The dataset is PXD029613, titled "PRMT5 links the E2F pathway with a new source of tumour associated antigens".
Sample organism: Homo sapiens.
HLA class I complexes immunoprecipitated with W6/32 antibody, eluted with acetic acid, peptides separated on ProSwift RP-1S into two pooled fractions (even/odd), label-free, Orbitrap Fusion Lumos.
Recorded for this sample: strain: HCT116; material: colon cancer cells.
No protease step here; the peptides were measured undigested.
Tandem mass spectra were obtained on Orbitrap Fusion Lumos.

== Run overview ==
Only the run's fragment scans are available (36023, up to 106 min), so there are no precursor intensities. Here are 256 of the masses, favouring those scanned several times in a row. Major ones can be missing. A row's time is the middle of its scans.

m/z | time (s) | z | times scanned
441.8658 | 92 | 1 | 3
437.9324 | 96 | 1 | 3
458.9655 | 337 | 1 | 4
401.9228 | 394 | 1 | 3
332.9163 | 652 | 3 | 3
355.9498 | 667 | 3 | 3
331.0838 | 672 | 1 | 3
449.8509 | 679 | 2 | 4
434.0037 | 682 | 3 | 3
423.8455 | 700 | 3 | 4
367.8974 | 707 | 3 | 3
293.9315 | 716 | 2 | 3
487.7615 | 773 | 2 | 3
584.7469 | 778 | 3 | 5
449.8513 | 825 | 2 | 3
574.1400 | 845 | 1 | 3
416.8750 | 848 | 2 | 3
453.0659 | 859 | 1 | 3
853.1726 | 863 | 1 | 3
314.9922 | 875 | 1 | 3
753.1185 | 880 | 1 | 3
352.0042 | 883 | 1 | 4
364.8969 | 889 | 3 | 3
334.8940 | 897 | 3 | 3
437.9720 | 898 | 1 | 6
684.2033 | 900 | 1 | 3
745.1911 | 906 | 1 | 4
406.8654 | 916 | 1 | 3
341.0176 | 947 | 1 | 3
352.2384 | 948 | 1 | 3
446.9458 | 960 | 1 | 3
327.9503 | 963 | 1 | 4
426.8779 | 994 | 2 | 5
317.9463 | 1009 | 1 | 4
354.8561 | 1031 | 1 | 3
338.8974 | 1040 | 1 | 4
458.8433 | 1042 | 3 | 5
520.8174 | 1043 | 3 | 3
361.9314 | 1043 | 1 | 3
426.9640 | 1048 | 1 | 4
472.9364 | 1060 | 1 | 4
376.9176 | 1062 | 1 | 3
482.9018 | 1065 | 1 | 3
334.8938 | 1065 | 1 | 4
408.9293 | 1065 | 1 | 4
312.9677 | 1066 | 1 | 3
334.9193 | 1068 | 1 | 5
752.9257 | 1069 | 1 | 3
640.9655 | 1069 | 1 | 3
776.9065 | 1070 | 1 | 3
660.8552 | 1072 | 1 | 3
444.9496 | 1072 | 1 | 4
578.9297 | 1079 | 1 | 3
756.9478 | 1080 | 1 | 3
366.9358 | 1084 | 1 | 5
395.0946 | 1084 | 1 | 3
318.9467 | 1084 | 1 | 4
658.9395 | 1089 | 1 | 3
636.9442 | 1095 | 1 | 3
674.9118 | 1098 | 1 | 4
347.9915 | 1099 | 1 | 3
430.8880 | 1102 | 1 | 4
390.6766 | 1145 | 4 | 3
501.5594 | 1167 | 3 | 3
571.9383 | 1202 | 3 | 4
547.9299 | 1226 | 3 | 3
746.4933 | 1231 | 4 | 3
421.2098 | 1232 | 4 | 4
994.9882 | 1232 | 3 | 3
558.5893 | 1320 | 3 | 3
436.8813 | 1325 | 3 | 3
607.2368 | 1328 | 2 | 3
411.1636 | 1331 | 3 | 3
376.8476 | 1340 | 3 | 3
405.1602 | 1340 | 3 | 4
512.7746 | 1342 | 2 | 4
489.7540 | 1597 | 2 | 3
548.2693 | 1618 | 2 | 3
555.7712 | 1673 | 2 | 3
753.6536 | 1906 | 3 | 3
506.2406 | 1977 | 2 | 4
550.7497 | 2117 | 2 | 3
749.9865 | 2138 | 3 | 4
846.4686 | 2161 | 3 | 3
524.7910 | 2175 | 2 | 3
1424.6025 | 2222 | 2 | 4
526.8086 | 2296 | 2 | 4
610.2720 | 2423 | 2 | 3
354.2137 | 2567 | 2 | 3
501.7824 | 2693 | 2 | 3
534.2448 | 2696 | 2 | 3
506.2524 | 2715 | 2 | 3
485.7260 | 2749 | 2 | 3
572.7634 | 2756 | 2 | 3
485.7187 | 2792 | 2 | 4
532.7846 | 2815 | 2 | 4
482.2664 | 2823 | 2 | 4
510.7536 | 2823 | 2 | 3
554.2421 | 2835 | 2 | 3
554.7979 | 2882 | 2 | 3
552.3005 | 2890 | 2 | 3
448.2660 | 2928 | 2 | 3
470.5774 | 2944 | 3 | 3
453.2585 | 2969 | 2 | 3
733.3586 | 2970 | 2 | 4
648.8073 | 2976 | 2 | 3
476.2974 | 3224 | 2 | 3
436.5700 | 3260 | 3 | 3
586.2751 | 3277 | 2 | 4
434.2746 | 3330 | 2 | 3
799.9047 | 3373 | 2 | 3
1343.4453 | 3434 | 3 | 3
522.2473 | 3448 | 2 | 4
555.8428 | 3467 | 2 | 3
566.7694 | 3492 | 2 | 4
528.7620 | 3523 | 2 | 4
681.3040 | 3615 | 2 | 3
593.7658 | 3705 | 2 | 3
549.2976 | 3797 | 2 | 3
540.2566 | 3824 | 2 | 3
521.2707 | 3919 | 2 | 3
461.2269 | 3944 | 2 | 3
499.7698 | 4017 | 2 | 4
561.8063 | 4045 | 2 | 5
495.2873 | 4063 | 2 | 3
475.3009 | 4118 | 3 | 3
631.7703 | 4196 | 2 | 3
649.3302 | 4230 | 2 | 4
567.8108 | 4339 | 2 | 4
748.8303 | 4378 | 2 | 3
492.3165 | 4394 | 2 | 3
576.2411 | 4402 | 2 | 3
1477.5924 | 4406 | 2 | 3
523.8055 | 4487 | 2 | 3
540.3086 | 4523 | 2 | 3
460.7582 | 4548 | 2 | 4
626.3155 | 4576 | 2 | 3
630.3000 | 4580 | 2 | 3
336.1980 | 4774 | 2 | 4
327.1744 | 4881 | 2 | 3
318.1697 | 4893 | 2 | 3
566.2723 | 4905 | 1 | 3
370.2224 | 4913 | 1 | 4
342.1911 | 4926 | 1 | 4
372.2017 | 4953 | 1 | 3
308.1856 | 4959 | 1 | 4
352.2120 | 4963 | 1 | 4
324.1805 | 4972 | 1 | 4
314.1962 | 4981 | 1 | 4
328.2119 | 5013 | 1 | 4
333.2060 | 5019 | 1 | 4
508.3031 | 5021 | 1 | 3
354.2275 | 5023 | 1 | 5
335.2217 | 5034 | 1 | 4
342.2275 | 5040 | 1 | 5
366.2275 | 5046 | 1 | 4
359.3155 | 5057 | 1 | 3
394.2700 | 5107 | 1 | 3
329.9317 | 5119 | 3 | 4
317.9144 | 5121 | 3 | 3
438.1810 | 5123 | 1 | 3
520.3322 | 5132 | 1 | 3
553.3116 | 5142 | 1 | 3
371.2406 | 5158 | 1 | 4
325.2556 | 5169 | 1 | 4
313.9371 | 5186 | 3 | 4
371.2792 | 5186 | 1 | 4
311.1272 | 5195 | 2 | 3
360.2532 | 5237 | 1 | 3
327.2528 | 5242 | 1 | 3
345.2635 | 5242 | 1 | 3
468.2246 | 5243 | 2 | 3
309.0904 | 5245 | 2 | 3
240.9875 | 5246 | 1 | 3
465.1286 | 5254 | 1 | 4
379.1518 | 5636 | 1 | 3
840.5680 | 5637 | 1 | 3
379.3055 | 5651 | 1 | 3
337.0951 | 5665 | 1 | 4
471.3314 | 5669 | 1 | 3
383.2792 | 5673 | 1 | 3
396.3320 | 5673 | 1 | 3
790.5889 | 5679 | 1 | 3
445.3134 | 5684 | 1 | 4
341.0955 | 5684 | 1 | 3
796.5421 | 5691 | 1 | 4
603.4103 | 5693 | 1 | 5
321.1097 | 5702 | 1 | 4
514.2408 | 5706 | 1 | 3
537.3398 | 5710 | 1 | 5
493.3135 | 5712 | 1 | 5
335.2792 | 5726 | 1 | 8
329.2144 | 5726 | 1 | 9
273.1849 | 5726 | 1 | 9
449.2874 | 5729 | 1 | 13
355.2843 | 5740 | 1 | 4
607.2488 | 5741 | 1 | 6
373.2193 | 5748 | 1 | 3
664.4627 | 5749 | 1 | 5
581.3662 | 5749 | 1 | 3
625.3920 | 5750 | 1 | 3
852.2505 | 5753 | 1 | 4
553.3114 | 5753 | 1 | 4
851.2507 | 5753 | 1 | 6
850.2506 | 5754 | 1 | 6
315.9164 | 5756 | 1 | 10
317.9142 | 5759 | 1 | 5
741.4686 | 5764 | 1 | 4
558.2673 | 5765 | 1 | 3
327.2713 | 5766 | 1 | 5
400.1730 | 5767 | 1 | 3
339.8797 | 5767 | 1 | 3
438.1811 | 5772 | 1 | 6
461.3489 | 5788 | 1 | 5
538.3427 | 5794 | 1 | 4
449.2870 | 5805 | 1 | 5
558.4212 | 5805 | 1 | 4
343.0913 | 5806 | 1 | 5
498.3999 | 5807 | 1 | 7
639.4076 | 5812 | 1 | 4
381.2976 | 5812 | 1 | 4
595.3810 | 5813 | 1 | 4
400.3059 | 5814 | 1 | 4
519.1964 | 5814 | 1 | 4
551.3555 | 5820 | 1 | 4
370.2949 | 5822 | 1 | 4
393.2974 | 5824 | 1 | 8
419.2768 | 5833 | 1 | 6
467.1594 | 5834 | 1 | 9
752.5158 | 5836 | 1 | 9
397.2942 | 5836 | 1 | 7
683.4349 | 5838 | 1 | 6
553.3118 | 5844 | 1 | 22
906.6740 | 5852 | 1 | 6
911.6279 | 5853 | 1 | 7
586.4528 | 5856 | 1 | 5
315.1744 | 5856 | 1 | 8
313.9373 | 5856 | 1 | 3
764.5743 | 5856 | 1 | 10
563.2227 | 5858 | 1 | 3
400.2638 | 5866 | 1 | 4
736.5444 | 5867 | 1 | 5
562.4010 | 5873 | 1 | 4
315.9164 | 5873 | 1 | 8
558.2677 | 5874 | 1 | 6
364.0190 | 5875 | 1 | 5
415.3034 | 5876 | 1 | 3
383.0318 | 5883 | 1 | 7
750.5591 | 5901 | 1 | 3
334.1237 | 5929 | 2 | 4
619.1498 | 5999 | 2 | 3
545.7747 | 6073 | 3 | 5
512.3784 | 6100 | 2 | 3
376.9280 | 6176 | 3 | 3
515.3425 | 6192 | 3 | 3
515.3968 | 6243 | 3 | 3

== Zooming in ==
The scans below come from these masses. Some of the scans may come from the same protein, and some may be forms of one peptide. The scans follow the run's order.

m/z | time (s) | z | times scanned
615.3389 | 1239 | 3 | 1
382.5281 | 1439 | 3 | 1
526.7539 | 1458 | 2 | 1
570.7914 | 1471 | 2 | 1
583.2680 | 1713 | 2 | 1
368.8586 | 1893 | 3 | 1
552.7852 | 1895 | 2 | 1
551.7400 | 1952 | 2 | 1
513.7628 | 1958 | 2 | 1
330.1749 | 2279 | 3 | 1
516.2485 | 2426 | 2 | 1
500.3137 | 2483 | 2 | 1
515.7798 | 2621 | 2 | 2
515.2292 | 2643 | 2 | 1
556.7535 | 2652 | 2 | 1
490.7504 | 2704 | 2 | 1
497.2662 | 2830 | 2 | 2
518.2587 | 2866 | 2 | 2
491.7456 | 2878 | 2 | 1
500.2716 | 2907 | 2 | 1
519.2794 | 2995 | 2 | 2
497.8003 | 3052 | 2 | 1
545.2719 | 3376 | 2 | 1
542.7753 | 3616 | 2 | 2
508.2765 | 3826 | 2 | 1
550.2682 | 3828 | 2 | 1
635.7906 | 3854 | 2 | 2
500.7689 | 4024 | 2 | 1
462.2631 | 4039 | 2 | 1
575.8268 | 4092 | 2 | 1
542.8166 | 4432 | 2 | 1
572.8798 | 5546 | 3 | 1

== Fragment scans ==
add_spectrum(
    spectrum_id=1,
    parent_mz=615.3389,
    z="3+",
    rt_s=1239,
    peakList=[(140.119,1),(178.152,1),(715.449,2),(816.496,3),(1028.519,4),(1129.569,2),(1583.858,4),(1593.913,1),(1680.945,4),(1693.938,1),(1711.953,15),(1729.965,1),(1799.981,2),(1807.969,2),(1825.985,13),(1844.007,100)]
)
Possible sequences:
1. YSSKRKYDTPKTKKN | good, 90%
From: Translocon-associated protein subunit beta (SSR2, P43308)
Fragment matches: 715.449 -> y6 | 816.496 -> y7 | 1028.519 -> b8 | 1129.569 -> b9 | 1583.858 -> b13 | 1593.913 -> y13 | 1680.945 -> y14 | 1693.938 -> b14-H2O | 1711.953 -> b14 | 1844.007 -> prec

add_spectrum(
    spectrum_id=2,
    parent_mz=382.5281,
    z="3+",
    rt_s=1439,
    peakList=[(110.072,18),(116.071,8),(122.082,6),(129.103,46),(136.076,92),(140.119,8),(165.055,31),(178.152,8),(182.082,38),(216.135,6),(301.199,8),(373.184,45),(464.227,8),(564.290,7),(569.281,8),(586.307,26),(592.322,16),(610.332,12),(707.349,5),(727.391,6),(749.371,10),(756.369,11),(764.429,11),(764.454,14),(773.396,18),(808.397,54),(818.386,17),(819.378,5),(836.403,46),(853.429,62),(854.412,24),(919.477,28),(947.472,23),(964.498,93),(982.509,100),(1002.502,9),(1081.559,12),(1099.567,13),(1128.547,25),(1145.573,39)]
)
Possible sequences:
1. RTDGRYSKY | firm, 99%
From: Centrosomal protein of 128 kDa (CEP128, Q6ZU80)
Fragment matches: 136.076 -> Imm-Y | 182.082 -> y1 | 216.135 -> internal-SK | 373.184 -> b3 | 464.227 -> internal-GRYS | 569.281 -> b5-NH3 | 586.307 -> b5 | 749.371 -> b6 | 756.369 -> y6-NH3 | 773.396 -> y6 | 818.386 -> b7-H2O | 819.378 -> b7-NH3 | 836.403 -> b7 | 947.472 -> b8-NH3 | 964.498 -> b8 | 1145.573 -> prec

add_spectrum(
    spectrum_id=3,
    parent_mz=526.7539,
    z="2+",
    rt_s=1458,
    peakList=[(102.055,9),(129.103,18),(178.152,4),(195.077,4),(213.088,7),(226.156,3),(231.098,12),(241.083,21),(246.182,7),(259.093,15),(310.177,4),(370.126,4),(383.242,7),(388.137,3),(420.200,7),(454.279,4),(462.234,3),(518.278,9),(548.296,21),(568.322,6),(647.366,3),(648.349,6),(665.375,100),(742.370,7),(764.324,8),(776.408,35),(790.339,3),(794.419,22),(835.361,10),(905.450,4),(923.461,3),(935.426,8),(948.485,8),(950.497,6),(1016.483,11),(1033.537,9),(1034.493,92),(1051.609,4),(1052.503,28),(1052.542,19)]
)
Possible sequences:
1. EEEPNAHKV | firm, 99%
From: Nuclear factor of activated T-cells, cytoplasmic 2 (NFATC2, Q13469)
Fragment matches: 102.055 -> a1 | 231.098 -> a2 | 241.083 -> b2-H2O | 246.182 -> y2 | 259.093 -> b2 | 370.126 -> b3-H2O | 383.242 -> y3 | 388.137 -> b3 | 420.200 -> internal-PNAH | 454.279 -> y4 | 462.234 -> y8 2+ | 548.296 -> internal-PNAHK | 568.322 -> y5 | 648.349 -> y6-NH3 | 665.375 -> y6 | 776.408 -> y7-H2O | 794.419 -> y7 | 905.450 -> y8-H2O | 923.461 -> y8 | 935.426 -> b8 | 1052.503 -> prec

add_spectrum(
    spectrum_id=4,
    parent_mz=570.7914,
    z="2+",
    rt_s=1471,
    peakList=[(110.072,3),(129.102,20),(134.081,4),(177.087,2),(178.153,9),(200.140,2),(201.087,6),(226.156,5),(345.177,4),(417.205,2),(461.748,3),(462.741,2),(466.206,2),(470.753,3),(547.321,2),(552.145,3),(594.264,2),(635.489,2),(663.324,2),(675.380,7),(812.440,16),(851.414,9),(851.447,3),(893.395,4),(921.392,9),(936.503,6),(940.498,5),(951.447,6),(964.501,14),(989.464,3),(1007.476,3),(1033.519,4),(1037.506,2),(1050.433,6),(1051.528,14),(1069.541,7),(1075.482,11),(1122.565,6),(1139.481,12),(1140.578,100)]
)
Possible sequences:
1. AEQHQRTLSA | firm, 99%
From: GRIP and coiled-coil domain-containing protein 2 (GCC2, Q8IWJ2)
Fragment matches: 110.072 -> Imm-H | 177.087 -> y2 | 201.087 -> b2 | 417.205 -> b7-H2O 2+ | 461.748 -> y8-H2O 2+ | 466.206 -> b4 | 470.753 -> y8 2+ | 547.321 -> y5 | 594.264 -> b5 | 675.380 -> y6 | 812.440 -> y7 | 851.414 -> b7 | 936.503 -> a8 | 940.498 -> y8 | 964.501 -> b8 | 1033.519 -> b9-H2O | 1051.528 -> b9 | 1069.541 -> y9 | 1140.578 -> prec

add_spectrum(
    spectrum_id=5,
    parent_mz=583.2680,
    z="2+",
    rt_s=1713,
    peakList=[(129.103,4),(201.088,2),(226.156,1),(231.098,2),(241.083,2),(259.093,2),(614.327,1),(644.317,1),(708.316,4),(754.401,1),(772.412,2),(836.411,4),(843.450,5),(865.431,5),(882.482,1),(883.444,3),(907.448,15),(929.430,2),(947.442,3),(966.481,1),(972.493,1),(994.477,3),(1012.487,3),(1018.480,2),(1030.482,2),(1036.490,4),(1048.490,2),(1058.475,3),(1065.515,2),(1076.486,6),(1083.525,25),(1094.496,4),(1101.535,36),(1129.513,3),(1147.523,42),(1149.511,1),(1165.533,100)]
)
Possible sequences:
1. EEAKRWM[Oxidation]EA | firm, 98%
From: Ras GTPase-activating-like protein IQGAP1 (IQGAP1, P46940) (or a close relative)
Fragment matches: 201.088 -> y2-H2O | 231.098 -> a2 | 241.083 -> b2-H2O | 259.093 -> b2 | 614.327 -> b5 | 644.317 -> y5-CH4SO | 708.316 -> y5 | 772.412 -> y6-CH4SO | 836.411 -> y6 | 843.450 -> y7-CH4SO | 883.444 -> b7-CH4SO | 907.448 -> y7 | 929.430 -> b7-H2O | 947.442 -> b7 | 972.493 -> y8-CH4SO | 1012.487 -> b8-CH4SO | 1018.480 -> y8-H2O | 1036.490 -> y8 | 1048.490 -> a8 | 1058.475 -> b8-H2O | 1076.486 -> b8 | 1165.533 -> prec

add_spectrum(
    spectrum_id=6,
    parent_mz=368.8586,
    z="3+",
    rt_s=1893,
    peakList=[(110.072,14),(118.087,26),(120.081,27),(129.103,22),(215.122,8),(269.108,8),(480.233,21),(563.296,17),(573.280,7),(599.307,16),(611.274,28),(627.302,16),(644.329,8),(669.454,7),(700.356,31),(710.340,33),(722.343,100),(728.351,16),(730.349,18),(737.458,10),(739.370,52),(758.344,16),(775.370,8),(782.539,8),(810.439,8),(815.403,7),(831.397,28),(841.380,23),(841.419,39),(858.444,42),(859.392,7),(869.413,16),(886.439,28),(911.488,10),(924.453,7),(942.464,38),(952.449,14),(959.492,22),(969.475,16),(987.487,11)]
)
Possible sequences:
1. KMHARDFTV | good, 90%
From: Eukaryotic initiation factor 4A-I (EIF4A1, P60842) (or a close relative)
Fragment matches: 110.072 -> Imm-H | 118.087 -> y1 | 120.081 -> Imm-F | 480.233 -> y8-NH3 2+ | 722.343 -> b6-NH3 | 739.370 -> b6 | 858.444 -> a7 | 869.413 -> b7-NH3 | 886.439 -> b7 | 959.492 -> a8 | 969.475 -> b8-H2O | 987.487 -> b8

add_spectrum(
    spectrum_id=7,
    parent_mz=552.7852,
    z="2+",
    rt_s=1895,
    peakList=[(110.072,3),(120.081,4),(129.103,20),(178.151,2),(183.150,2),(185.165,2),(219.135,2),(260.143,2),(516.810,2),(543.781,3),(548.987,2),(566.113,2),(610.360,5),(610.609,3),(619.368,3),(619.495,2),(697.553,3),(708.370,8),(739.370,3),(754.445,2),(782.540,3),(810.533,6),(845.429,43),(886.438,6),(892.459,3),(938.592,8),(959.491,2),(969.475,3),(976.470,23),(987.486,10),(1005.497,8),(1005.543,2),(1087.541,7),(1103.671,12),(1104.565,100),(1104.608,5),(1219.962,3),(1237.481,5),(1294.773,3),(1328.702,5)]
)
The same neutral mass as scan 6, at another charge and at about the same time. The peaks in common include that scan's b6, b7 and b8.
Possible sequences:
1. KMHARDFTV | firm, 99%
From: Eukaryotic initiation factor 4A-I (EIF4A1, P60842) (or a close relative)
Fragment matches: 110.072 -> Imm-H | 120.081 -> Imm-F | 219.135 -> y2 | 260.143 -> b2 | 543.781 -> prec-H2O 2+ | 708.370 -> y6 | 739.370 -> b6 | 845.429 -> y7 | 886.438 -> b7 | 959.491 -> a8 | 969.475 -> b8-H2O | 976.470 -> y8 | 987.486 -> b8 | 1104.565 -> prec

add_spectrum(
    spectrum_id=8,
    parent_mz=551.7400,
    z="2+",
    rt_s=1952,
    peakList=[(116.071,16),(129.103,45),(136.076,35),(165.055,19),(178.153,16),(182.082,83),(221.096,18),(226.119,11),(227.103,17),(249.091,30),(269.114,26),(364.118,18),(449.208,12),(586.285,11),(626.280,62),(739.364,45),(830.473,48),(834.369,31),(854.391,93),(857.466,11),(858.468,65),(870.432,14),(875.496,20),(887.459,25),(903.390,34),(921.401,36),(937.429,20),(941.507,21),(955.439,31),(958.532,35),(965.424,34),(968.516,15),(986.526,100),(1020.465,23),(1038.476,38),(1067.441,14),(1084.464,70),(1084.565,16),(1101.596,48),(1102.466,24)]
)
Possible sequences:
1. M[Oxidation]TDIKNDSY | firm, 99%
From: Membrane progestin receptor gamma (PAQR5, Q9NXK6)
Fragment matches: 136.076 -> Imm-Y | 182.082 -> y1 | 221.096 -> a2 | 249.091 -> b2 | 269.114 -> y2 | 364.118 -> b3 | 626.280 -> y5 | 739.364 -> y6 | 834.369 -> b7 | 854.391 -> y7 | 903.390 -> b8-H2O | 921.401 -> b8 | 937.429 -> y8-H2O | 955.439 -> y8

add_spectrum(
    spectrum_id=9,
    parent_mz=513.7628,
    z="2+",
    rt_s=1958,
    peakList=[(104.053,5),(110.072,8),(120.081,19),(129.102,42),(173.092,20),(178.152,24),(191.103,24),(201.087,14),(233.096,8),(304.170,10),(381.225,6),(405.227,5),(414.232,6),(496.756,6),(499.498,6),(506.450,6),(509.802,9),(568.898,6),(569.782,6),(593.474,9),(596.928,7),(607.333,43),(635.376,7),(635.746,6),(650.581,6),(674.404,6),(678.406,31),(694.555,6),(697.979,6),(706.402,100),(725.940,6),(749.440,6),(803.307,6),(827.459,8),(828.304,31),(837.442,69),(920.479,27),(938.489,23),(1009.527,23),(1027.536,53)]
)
Possible sequences: not identified

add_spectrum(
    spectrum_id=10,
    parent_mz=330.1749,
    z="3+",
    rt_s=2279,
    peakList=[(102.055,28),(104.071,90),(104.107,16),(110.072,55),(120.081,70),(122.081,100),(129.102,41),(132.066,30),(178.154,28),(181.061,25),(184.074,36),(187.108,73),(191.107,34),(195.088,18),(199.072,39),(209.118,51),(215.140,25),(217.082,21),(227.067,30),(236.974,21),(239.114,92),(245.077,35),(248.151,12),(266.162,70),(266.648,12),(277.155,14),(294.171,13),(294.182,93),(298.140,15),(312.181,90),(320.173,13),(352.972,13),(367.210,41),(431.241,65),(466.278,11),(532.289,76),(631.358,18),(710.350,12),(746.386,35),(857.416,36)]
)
Possible sequences:
1. LEDVTHKF | firm, 99%
From: Inositol polyphosphate multikinase (IPMK, Q8NFU5)
Fragment matches: 102.055 -> Imm-E | 110.072 -> Imm-H | 120.081 -> Imm-F | 215.140 -> a2 | 266.648 -> y4 2+ | 277.155 -> y2-NH3 | 294.182 -> y2 | 367.210 -> internal-THK | 431.241 -> y3 | 466.278 -> internal-VTHK | 532.289 -> y4 | 631.358 -> y5 | 746.386 -> y6 | 857.416 -> y7-H2O

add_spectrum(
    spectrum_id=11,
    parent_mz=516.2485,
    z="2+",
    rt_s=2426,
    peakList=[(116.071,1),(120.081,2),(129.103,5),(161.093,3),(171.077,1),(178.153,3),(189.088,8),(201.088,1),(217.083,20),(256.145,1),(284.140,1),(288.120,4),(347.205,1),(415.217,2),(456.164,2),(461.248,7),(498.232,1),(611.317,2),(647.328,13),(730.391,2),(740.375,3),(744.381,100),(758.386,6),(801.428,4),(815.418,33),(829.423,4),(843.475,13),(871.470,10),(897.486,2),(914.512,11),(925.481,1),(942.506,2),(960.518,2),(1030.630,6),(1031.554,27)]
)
Possible sequences:
1. SEAPWNTRA | firm, 99%
From: Actin-like protein 6A (ACTL6A, O96019) (or a close relative)
Fragment matches: 189.088 -> a2 | 201.088 -> internal-EA | 217.083 -> b2 | 256.145 -> internal-PW-CO | 284.140 -> internal-PW | 288.120 -> b3 | 347.205 -> y3 | 461.248 -> y4 | 647.328 -> y5 | 744.381 -> y6 | 815.418 -> y7

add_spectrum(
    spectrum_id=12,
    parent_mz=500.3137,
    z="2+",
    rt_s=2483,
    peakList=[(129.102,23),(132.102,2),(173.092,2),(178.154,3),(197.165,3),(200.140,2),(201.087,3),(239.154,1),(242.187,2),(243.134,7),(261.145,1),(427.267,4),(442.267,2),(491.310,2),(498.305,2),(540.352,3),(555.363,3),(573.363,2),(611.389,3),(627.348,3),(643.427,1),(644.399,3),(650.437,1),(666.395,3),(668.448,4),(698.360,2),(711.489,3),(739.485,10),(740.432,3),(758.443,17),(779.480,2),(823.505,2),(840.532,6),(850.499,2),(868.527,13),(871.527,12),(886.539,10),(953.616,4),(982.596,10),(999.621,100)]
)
Possible sequences:
1. KLNAKLAEL | firm, 99%
From: S-adenosylmethionine synthase isoform type-2 (MAT2A, P31153)
Fragment matches: 132.102 -> y1 | 242.187 -> b2 | 243.134 -> y2-H2O | 261.145 -> y2 | 427.267 -> b4 | 442.267 -> internal-KLAE | 491.310 -> prec-H2O 2+ | 555.363 -> b5 | 573.363 -> y5 | 644.399 -> y6 | 650.437 -> b6-H2O | 668.448 -> b6 | 711.489 -> a7 | 739.485 -> b7 | 740.432 -> y7-H2O | 758.443 -> y7 | 840.532 -> a8 | 868.527 -> b8 | 871.527 -> y8 | 999.621 -> prec

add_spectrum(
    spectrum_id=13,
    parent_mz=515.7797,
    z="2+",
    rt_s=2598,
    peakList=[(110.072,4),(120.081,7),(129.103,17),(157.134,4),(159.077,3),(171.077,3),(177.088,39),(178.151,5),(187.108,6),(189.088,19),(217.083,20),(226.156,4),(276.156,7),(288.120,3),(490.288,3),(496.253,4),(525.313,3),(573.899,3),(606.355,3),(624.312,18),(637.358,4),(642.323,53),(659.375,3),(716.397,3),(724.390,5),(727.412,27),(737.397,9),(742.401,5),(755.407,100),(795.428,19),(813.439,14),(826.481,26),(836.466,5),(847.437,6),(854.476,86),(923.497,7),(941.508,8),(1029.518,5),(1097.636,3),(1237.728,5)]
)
Possible sequences:
1. EERVQIVSA | good, 90%
2. ERLQDIVSA | speculative, 5%
The fragments do not clearly separate these candidates.
From: NFX1-type zinc finger-containing protein 1 (ZNFX1, Q9P2E3)
Fragment matches for the first candidate: 159.077 -> y2-H2O | 177.088 -> y2 | 187.108 -> internal-VS | 276.156 -> y3 | 496.253 -> b4-H2O | 624.312 -> b5-H2O | 642.323 -> b5 | 727.412 -> a6 | 737.397 -> b6-H2O | 755.407 -> b6 | 826.481 -> a7 | 836.466 -> b7-H2O | 854.476 -> b7 | 923.497 -> b8-H2O | 941.508 -> b8

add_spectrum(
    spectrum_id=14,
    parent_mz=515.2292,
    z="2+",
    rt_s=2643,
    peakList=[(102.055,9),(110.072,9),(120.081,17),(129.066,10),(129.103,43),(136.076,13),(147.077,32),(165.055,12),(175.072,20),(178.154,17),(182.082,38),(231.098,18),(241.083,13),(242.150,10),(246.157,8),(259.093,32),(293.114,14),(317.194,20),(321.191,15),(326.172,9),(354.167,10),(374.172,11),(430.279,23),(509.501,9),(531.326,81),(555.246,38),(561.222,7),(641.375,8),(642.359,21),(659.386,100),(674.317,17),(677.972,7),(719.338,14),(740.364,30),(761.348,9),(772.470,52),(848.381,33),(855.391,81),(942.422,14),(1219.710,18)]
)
Possible sequences:
1. SSDGKPFEY | firm, 99%
From: E3 ISG15--protein ligase HERC5 (HERC5, Q9UII4)
Fragment matches: 102.055 -> Imm-E | 120.081 -> Imm-F | 136.076 -> Imm-Y | 147.077 -> a2 | 175.072 -> b2 | 182.082 -> y1 | 293.114 -> y2-H2O | 374.172 -> internal-PFE | 555.246 -> y4 | 719.338 -> b7 | 740.364 -> y6 | 848.381 -> b8 | 855.391 -> y7 | 942.422 -> y8

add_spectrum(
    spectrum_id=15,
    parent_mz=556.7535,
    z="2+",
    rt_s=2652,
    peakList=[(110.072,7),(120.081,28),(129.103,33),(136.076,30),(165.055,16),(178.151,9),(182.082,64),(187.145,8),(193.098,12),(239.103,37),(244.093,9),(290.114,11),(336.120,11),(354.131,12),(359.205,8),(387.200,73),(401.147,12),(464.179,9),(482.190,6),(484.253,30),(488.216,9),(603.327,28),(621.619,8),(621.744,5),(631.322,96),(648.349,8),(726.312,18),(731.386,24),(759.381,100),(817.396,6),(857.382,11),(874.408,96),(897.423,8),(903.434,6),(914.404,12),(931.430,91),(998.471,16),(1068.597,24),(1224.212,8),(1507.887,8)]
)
Possible sequences:
1. RTEPFQDGY | firm, 99%
From: Serine/threonine-protein kinase 17A (STK17A, Q9UEE5)
Fragment matches: 120.081 -> Imm-F | 136.076 -> Imm-Y | 182.082 -> y1 | 239.103 -> y2 | 244.093 -> internal-QD | 336.120 -> y3-H2O | 354.131 -> y3 | 359.205 -> a3 | 387.200 -> b3 | 464.179 -> y4-H2O | 482.190 -> y4 | 484.253 -> b4 | 488.216 -> internal-PFQD | 603.327 -> a5 | 631.322 -> b5 | 726.312 -> y6 | 731.386 -> a6 | 759.381 -> b6 | 857.382 -> b7-NH3 | 874.408 -> b7 | 903.434 -> a8 | 914.404 -> b8-NH3 | 931.430 -> b8

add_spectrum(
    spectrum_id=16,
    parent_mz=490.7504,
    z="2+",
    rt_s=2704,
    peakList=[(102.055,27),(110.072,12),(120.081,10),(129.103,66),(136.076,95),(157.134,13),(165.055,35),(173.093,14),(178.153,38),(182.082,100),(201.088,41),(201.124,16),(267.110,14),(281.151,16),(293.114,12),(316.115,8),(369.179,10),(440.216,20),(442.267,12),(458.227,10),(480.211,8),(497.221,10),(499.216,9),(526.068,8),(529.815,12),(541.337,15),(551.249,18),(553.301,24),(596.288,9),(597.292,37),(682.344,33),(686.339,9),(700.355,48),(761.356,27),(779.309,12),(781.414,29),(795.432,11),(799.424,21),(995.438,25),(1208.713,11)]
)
Possible sequences:
1. EEKAIEVY | tentative, 45%
2. EEKALEVY | tentative, 45%
I/L variants: identical fragment masses.
From: Thioredoxin reductase 3 (TXNRD3, Q86VQ6) (or a close relative)
Fragment matches for the first candidate: 102.055 -> a1 | 136.076 -> Imm-Y | 182.082 -> y1 | 281.151 -> y2 | 369.179 -> b3-H2O | 440.216 -> b4-H2O | 442.267 -> internal-EKAI | 458.227 -> b4 | 553.301 -> b5-H2O | 682.344 -> b6-H2O | 700.355 -> b6 | 781.414 -> b7-H2O | 799.424 -> b7

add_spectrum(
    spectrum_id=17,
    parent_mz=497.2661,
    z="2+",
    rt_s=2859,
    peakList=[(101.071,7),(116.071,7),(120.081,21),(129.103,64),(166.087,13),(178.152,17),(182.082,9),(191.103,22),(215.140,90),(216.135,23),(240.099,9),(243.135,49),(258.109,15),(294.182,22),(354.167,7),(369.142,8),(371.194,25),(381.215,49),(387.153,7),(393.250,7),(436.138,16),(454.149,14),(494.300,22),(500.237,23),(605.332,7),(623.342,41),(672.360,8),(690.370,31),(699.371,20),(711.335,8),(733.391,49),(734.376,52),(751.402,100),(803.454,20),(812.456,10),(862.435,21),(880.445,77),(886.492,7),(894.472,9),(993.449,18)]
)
Possible sequences:
1. LEQEISKF | firm, 99%
From: Biogenesis of lysosome-related organelles complex 1 subunit 6 (BLOC1S6, Q9UL45)
Fragment matches: 101.071 -> Imm-Q | 120.081 -> Imm-F | 166.087 -> y1 | 215.140 -> a2 | 216.135 -> internal-SK | 240.099 -> internal-EQ-H2O | 243.135 -> b2 | 258.109 -> internal-EQ | 294.182 -> y2 | 354.167 -> b3-NH3 | 369.142 -> internal-EQE-H2O | 371.194 -> b3 | 381.215 -> y3 | 387.153 -> internal-EQE | 494.300 -> y4 | 500.237 -> b4 | 605.332 -> y5-H2O | 623.342 -> y5 | 733.391 -> y6-H2O | 734.376 -> y6-NH3 | 751.402 -> y6 | 862.435 -> y7-H2O | 880.445 -> y7

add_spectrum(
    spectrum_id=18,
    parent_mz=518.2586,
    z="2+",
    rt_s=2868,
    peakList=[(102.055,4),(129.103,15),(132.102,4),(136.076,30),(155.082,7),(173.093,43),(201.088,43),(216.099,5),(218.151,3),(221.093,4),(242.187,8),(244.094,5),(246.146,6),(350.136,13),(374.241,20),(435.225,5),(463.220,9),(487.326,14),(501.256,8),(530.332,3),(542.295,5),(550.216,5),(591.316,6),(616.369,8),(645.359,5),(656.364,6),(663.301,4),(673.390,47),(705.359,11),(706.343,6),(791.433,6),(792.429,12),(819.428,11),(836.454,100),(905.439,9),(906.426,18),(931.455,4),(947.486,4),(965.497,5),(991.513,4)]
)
Possible sequences:
1. NEFDAIQKA | good, 90%
From: Separin (ESPL1, Q14674)
Fragment matches: 102.055 -> Imm-E | 216.099 -> a2 | 218.151 -> y2 | 244.094 -> b2 | 530.332 -> y5 | 645.359 -> y6 | 792.429 -> y7

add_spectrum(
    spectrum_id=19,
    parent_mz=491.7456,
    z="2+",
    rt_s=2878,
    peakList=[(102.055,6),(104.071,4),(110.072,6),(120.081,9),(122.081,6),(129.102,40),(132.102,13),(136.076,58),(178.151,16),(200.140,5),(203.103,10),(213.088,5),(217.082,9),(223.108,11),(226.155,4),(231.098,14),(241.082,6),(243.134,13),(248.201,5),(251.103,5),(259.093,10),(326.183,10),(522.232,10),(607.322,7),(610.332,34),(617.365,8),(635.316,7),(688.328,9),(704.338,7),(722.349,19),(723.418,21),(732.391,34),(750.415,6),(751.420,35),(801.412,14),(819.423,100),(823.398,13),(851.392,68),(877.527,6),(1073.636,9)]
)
Possible sequences:
1. YSDRISEL | firm, 99%
From: L-2-hydroxyglutarate dehydrogenase, mitochondrial (L2HGDH, Q9H9P8)
Fragment matches: 102.055 -> Imm-E | 132.102 -> y1 | 136.076 -> Imm-Y | 217.082 -> internal-SE | 223.108 -> a2 | 243.134 -> y2-H2O | 251.103 -> b2 | 522.232 -> b4 | 607.322 -> a5 | 617.365 -> y5 | 635.316 -> b5 | 704.338 -> b6-H2O | 722.349 -> b6 | 732.391 -> y6 | 801.412 -> y7-H2O | 819.423 -> y7 | 823.398 -> a7 | 851.392 -> b7

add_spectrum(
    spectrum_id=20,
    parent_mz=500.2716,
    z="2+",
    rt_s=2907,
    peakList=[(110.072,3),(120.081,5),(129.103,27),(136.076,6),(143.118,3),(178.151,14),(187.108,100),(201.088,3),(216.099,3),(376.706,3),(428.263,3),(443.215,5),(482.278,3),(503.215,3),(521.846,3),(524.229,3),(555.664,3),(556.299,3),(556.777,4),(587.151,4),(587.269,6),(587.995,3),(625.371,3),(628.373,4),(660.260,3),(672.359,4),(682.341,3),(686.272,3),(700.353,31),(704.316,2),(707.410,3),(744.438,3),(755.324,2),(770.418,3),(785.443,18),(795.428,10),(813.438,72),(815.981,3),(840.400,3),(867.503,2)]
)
Possible sequences:
1. KEAEELLPA | good, 90%
From: Separin (ESPL1, Q14674)
Fragment matches: 187.108 -> y2 | 201.088 -> internal-EA | 443.215 -> internal-AEEL | 587.269 -> b5 | 672.359 -> a6 | 682.341 -> b6-H2O | 700.353 -> b6 | 785.443 -> a7 | 795.428 -> b7-H2O | 813.438 -> b7

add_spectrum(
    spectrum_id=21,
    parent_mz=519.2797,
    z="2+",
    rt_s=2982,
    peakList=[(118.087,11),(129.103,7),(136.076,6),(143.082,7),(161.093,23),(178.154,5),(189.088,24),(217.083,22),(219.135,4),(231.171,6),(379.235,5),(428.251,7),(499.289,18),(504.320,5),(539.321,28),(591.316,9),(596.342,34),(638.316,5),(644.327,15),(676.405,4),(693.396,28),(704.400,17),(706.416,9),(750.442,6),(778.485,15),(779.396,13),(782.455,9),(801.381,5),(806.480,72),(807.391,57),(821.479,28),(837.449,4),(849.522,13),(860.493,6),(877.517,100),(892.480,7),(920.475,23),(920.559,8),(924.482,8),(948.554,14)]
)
Possible sequences:
1. SEAEKVYIV | firm, 99%
From: Exosome complex component RRP42 (EXOSC7, Q15024)
Fragment matches: 118.087 -> y1 | 136.076 -> Imm-Y | 189.088 -> a2 | 217.083 -> b2 | 231.171 -> y2 | 428.251 -> internal-AEKV | 504.320 -> internal-KVYI | 644.327 -> b6 | 750.442 -> y6 | 779.396 -> a7 | 807.391 -> b7 | 821.479 -> y7 | 892.480 -> a8 | 920.475 -> b8

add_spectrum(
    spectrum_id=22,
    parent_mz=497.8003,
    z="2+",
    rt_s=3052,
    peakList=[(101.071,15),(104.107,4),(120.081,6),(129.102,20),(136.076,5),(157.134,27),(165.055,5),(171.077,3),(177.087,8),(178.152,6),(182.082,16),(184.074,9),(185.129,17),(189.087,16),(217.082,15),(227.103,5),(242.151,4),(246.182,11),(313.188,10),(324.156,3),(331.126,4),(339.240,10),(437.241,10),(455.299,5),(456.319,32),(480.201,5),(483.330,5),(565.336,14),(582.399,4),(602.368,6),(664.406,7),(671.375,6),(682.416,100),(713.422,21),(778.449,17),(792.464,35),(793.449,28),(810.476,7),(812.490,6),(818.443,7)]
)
Possible sequences:
1. ALQPEPIKV | firm, 99%
From: Sortilin-related receptor (SORL1, Q92673)
Fragment matches: 101.071 -> Imm-Q | 157.134 -> a2 | 185.129 -> b2 | 227.103 -> internal-PE | 242.151 -> internal-LQ | 246.182 -> y2 | 313.188 -> b3 | 324.156 -> internal-PEP | 339.240 -> internal-PIK | 437.241 -> internal-PEPI | 456.319 -> y4 | 565.336 -> internal-PEPIK | 664.406 -> y6-H2O | 682.416 -> y6 | 792.464 -> y7-H2O | 793.449 -> y7-NH3 | 810.476 -> y7

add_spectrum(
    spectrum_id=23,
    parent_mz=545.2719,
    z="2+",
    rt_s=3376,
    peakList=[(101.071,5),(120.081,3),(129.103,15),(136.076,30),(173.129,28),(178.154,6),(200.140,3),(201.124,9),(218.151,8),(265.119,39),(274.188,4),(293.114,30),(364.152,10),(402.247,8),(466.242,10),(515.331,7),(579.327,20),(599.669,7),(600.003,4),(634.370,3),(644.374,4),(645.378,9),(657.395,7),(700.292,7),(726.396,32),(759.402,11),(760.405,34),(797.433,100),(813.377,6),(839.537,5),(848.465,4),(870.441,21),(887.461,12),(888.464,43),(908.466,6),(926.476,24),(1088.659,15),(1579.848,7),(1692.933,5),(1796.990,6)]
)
Possible sequences:
1. YEAFLQRY | firm, 99%
From: Unconventional myosin-Ic (MYO1C, O00159)
Fragment matches: 101.071 -> Imm-Q | 120.081 -> Imm-F | 136.076 -> Imm-Y | 265.119 -> a2 | 293.114 -> b2 | 364.152 -> b3 | 466.242 -> y3 | 579.327 -> y4 | 726.396 -> y5 | 797.433 -> y6 | 908.466 -> b7 | 926.476 -> y7
Likely interfering peptide: SLQDEIQRV (2+), giving 201.124 -> b2 | 274.188 -> y2 | 402.247 -> y3 | 515.331 -> y4 | 644.374 -> y5 | 759.402 -> y6 | 887.461 -> y7

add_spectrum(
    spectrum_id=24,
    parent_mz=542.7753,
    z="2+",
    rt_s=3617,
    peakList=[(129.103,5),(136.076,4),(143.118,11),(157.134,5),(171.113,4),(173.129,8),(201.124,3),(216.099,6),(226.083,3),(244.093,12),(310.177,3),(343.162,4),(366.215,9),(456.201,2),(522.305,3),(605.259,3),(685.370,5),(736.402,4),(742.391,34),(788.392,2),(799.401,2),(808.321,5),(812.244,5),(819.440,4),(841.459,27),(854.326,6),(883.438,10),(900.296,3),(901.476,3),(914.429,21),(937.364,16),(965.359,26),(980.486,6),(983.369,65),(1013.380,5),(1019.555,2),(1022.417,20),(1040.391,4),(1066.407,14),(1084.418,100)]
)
Possible sequences:
1. NEVGYSIRF | firm, 99%
From: Pre-mRNA-splicing factor ATP-dependent RNA helicase DHX16 (DHX16, O60231)
Fragment matches: 136.076 -> Imm-Y | 216.099 -> a2 | 226.083 -> b2-H2O | 244.093 -> b2 | 343.162 -> b3 | 522.305 -> y4 | 685.370 -> y5 | 742.391 -> y6 | 841.459 -> y7

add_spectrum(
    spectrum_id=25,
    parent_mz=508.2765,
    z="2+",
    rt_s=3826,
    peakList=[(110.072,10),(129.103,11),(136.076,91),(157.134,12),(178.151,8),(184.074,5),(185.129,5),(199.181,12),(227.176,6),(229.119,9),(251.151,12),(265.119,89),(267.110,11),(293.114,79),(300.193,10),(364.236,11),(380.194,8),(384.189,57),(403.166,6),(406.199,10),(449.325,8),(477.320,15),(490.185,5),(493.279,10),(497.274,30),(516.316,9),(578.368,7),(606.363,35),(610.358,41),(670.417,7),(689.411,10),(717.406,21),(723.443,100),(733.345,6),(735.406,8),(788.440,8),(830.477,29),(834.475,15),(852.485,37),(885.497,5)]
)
Possible sequences:
1. YEILLHEV | good, 90%
2. YEILIHDL | speculative, 5%
The fragments do not clearly separate these candidates.
From: Krev interaction trapped protein 1 (KRIT1, O00522)
Fragment matches for the first candidate: 110.072 -> Imm-H | 136.076 -> Imm-Y | 199.181 -> internal-IL-CO | 227.176 -> internal-IL | 229.119 -> y2-H2O | 251.151 -> internal-LH | 265.119 -> a2 | 267.110 -> internal-HE | 293.114 -> b2 | 364.236 -> internal-LLH | 380.194 -> internal-LHE | 384.189 -> y3 | 406.199 -> b3 | 477.320 -> internal-ILLH | 493.279 -> internal-LLHE | 497.274 -> y4 | 610.358 -> y5 | 723.443 -> y6 | 834.475 -> y7-H2O | 852.485 -> y7

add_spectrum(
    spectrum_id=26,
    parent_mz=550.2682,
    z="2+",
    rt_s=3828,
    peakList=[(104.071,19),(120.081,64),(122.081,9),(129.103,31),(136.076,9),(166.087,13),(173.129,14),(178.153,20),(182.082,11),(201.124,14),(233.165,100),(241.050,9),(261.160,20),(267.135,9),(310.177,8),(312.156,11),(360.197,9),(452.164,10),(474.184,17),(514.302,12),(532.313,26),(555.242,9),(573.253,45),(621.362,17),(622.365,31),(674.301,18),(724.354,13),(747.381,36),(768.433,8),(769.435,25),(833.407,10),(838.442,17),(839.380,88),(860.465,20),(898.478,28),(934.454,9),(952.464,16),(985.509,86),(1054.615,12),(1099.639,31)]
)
Possible sequences:
1. FIDDDKVTF | firm, 99%
From: Ubiquitin carboxyl-terminal hydrolase 7 (USP7, Q93009)
Fragment matches: 120.081 -> Imm-F | 166.087 -> y1 | 233.165 -> a2 | 261.160 -> b2 | 267.135 -> y2 | 474.184 -> internal-DDDK | 724.354 -> y6 | 833.407 -> b7 | 839.380 -> y7 | 934.454 -> b8 | 952.464 -> y8

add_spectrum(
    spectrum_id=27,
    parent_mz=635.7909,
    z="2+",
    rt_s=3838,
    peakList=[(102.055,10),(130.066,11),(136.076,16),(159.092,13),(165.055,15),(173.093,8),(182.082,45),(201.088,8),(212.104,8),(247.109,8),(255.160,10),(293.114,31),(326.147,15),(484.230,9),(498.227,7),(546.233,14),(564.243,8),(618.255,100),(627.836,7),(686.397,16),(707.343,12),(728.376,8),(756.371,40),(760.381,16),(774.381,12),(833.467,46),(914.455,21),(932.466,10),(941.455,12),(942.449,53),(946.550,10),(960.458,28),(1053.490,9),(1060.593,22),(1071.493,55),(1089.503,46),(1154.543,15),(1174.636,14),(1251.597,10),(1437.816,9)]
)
Possible sequences:
1. EAEPHPLWEY | firm, 99%
From: Protein arginine N-methyltransferase 7 (PRMT7, Q9NVM4)
Fragment matches: 102.055 -> a1 | 136.076 -> Imm-Y | 159.092 -> Imm-W | 173.093 -> a2 | 182.082 -> y1 | 201.088 -> b2 | 293.114 -> y2-H2O | 546.233 -> b5-H2O | 564.243 -> b5 | 707.343 -> y5 | 756.371 -> b7-H2O | 760.381 -> internal-PHPLWE | 774.381 -> b7 | 932.466 -> a8 | 941.455 -> y7 | 942.449 -> b8-H2O | 960.458 -> b8 | 1071.493 -> b9-H2O | 1089.503 -> b9
Likely interfering peptide: PNNIFGNRNLL (2+), giving 212.104 -> b2 | 326.147 -> b3 | 686.397 -> y6 | 833.467 -> y7 | 946.550 -> y8 | 1060.593 -> y9 | 1174.636 -> y10

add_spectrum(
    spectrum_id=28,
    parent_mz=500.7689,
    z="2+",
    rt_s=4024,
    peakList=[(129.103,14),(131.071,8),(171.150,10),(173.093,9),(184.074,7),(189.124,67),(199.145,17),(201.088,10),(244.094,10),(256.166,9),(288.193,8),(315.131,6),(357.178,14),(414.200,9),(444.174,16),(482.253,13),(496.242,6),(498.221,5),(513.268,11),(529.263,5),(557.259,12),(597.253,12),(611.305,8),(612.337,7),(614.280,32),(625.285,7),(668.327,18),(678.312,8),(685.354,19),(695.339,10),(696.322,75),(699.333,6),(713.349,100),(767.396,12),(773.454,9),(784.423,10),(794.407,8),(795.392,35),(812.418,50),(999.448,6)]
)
Possible sequences:
1. AENELGVVVA | firm, 99%
From: Exosome complex component CSL4 (EXOSC1, Q9Y3B2)
Fragment matches: 171.150 -> internal-VV-CO | 173.093 -> a2 | 189.124 -> y2 | 199.145 -> internal-VV | 201.088 -> b2 | 244.094 -> internal-EN | 256.166 -> internal-GVV | 288.193 -> y3 | 315.131 -> b3 | 357.178 -> internal-NEL | 414.200 -> internal-NELG | 444.174 -> b4 | 529.263 -> a5 | 557.259 -> b5 | 597.253 -> b6-NH3 | 614.280 -> b6 | 685.354 -> a7 | 695.339 -> b7-H2O | 696.322 -> b7-NH3 | 713.349 -> b7 | 784.423 -> a8 | 794.407 -> b8-H2O | 795.392 -> b8-NH3 | 812.418 -> b8

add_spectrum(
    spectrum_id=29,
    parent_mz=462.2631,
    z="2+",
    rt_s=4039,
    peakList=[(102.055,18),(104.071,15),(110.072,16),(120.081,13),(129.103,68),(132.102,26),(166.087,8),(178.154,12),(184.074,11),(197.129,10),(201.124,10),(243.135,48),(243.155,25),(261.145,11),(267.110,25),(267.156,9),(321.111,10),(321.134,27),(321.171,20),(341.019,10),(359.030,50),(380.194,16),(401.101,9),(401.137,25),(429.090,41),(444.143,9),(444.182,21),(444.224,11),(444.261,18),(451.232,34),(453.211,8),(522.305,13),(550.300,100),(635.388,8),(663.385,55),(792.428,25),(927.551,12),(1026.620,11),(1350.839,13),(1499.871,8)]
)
Possible sequences:
1. HEIAVLEL | firm, 99%
From: Serine/threonine-protein kinase 17A (STK17A, Q9UEE5) (or a close relative)
Fragment matches: 102.055 -> Imm-E | 110.072 -> Imm-H | 132.102 -> y1 | 243.135 -> y2-H2O | 261.145 -> y2 | 267.110 -> b2 | 380.194 -> b3 | 451.232 -> b4 | 522.305 -> a5 | 550.300 -> b5 | 635.388 -> a6 | 663.385 -> b6 | 792.428 -> b7

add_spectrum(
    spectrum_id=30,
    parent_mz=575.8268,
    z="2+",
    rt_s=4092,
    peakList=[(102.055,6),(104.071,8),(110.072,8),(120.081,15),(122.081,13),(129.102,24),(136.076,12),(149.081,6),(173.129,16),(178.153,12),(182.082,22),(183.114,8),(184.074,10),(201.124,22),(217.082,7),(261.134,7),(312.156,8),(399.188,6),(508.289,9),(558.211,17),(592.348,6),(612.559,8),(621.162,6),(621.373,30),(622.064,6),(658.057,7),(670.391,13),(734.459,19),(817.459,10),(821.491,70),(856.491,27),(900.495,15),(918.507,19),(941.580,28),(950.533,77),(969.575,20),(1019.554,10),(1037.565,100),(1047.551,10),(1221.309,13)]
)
Possible sequences:
1. LSESLLRGIY | firm, 99%
From: Eukaryotic initiation factor 4A-I (EIF4A1, P60842)
Fragment matches: 102.055 -> Imm-E | 136.076 -> Imm-Y | 173.129 -> a2 | 182.082 -> y1 | 183.114 -> b2-H2O | 201.124 -> b2 | 217.082 -> internal-SE | 312.156 -> b3-H2O | 399.188 -> b4-H2O | 508.289 -> y4 | 621.373 -> y5 | 734.459 -> y6 | 821.491 -> y7 | 856.491 -> b8 | 941.580 -> a9 | 950.533 -> y8 | 969.575 -> b9 | 1019.554 -> y9-H2O | 1037.565 -> y9

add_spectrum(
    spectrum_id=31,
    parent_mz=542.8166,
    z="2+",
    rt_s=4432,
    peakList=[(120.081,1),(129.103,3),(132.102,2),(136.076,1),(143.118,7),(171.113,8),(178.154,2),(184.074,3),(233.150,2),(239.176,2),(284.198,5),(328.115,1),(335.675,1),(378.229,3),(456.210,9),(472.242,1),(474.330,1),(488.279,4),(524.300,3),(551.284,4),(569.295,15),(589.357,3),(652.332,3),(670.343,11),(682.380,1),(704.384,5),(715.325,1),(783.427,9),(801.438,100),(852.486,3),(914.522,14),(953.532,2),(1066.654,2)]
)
Possible sequences:
1. GLLPDDKLTL | firm, 99%
From: Speckle-type POZ protein-like (SPOPL, Q6IQ16) (or a close relative)
Fragment matches: 132.102 -> y1 | 143.118 -> a2 | 171.113 -> b2 | 233.150 -> y2 | 284.198 -> b3 | 328.115 -> internal-PDD | 456.210 -> internal-PDDK | 472.242 -> internal-DDKL | 474.330 -> y4 | 569.295 -> internal-PDDKL | 589.357 -> y5 | 670.343 -> internal-PDDKLT | 704.384 -> y6 | 783.427 -> y7-H2O | 801.438 -> y7 | 852.486 -> b8 | 914.522 -> y8 | 953.532 -> b9

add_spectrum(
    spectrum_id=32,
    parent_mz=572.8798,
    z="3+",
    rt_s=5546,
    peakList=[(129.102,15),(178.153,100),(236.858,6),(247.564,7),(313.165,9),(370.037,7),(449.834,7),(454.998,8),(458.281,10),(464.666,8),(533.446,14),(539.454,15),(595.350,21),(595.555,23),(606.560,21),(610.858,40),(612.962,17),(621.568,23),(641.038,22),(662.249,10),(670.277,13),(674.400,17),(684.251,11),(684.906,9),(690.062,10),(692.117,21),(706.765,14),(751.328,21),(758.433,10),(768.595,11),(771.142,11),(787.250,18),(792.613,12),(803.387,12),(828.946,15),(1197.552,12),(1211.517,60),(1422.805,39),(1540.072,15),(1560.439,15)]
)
Possible sequences: not identified

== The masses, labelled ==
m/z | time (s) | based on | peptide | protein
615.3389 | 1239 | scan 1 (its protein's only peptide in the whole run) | YSSKRKYDTPKTKKN | SSR2 (rests on one peptide)
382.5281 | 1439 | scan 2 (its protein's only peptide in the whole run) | RTDGRYSKY | CEP128 (rests on one peptide)
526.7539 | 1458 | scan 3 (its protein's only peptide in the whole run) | EEEPNAHKV | NFATC2 (rests on one peptide)
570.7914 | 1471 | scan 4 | AEQHQRTLSA | GCC2
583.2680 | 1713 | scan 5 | EEAKRWM[Oxidation]EA | IQGAP1 (or a close relative)
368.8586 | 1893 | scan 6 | KMHARDFTV | EIF4A1 (or a close relative)
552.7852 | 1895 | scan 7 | KMHARDFTV | EIF4A1 (or a close relative)
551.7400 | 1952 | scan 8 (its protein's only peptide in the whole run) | M[Oxidation]TDIKNDSY | PAQR5 (rests on one peptide)
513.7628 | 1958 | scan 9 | unlabelled | -
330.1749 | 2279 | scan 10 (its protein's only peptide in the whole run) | LEDVTHKF | IPMK (rests on one peptide)
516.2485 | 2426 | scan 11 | SEAPWNTRA | ACTL6A (or a close relative)
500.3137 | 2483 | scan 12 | KLNAKLAEL | MAT2A
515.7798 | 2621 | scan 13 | EERVQIVSA | ZNFX1
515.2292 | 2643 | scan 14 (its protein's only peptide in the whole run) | SSDGKPFEY | HERC5 (rests on one peptide)
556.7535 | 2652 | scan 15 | RTEPFQDGY | STK17A
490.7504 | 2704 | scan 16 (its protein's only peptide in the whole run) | EEKAIEVY (I or L uncertain) | TXNRD3 (or a close relative) (rests on one peptide)
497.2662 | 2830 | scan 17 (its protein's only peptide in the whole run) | LEQEISKF | BLOC1S6 (rests on one peptide)
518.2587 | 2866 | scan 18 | NEFDAIQKA | ESPL1
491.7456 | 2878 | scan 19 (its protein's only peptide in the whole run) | YSDRISEL | L2HGDH (rests on one peptide)
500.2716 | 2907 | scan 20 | KEAEELLPA | ESPL1
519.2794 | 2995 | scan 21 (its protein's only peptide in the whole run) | SEAEKVYIV | EXOSC7 (rests on one peptide)
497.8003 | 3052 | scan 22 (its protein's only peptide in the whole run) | ALQPEPIKV | SORL1 (rests on one peptide)
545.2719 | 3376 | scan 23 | YEAFLQRY | MYO1C
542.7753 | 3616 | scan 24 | NEVGYSIRF | DHX16
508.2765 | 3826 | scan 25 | YEILLHEV | KRIT1
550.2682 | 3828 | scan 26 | FIDDDKVTF | USP7
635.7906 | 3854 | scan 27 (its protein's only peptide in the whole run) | EAEPHPLWEY | PRMT7 (rests on one peptide)
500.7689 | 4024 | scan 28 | AENELGVVVA | EXOSC1
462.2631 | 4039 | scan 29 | HEIAVLEL | STK17A (or a close relative)
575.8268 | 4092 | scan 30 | LSESLLRGIY | EIF4A1
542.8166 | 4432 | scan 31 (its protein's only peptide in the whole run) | GLLPDDKLTL | SPOPL (or a close relative) (rests on one peptide)
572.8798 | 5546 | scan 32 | unlabelled | -

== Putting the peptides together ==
- Scans 6, 7 and 30: 2 peptides of Eukaryotic initiation factor 4A-I (EIF4A1, P60842). These scans cover residues 39-48 and 291-299 of its 406 residues. 1 of the peptides could also come from a close relative.
- Scans 15 and 29: 2 peptides of Serine/threonine-protein kinase 17A (STK17A, Q9UEE5). These scans cover residues 51-59 and 107-114 of its 414 residues. 1 of the peptides could also come from a close relative.
- Scans 18 and 20: 2 peptides of Separin (ESPL1, Q14674). These scans cover residues 17-25 and 1755-1763 of its 2120 residues.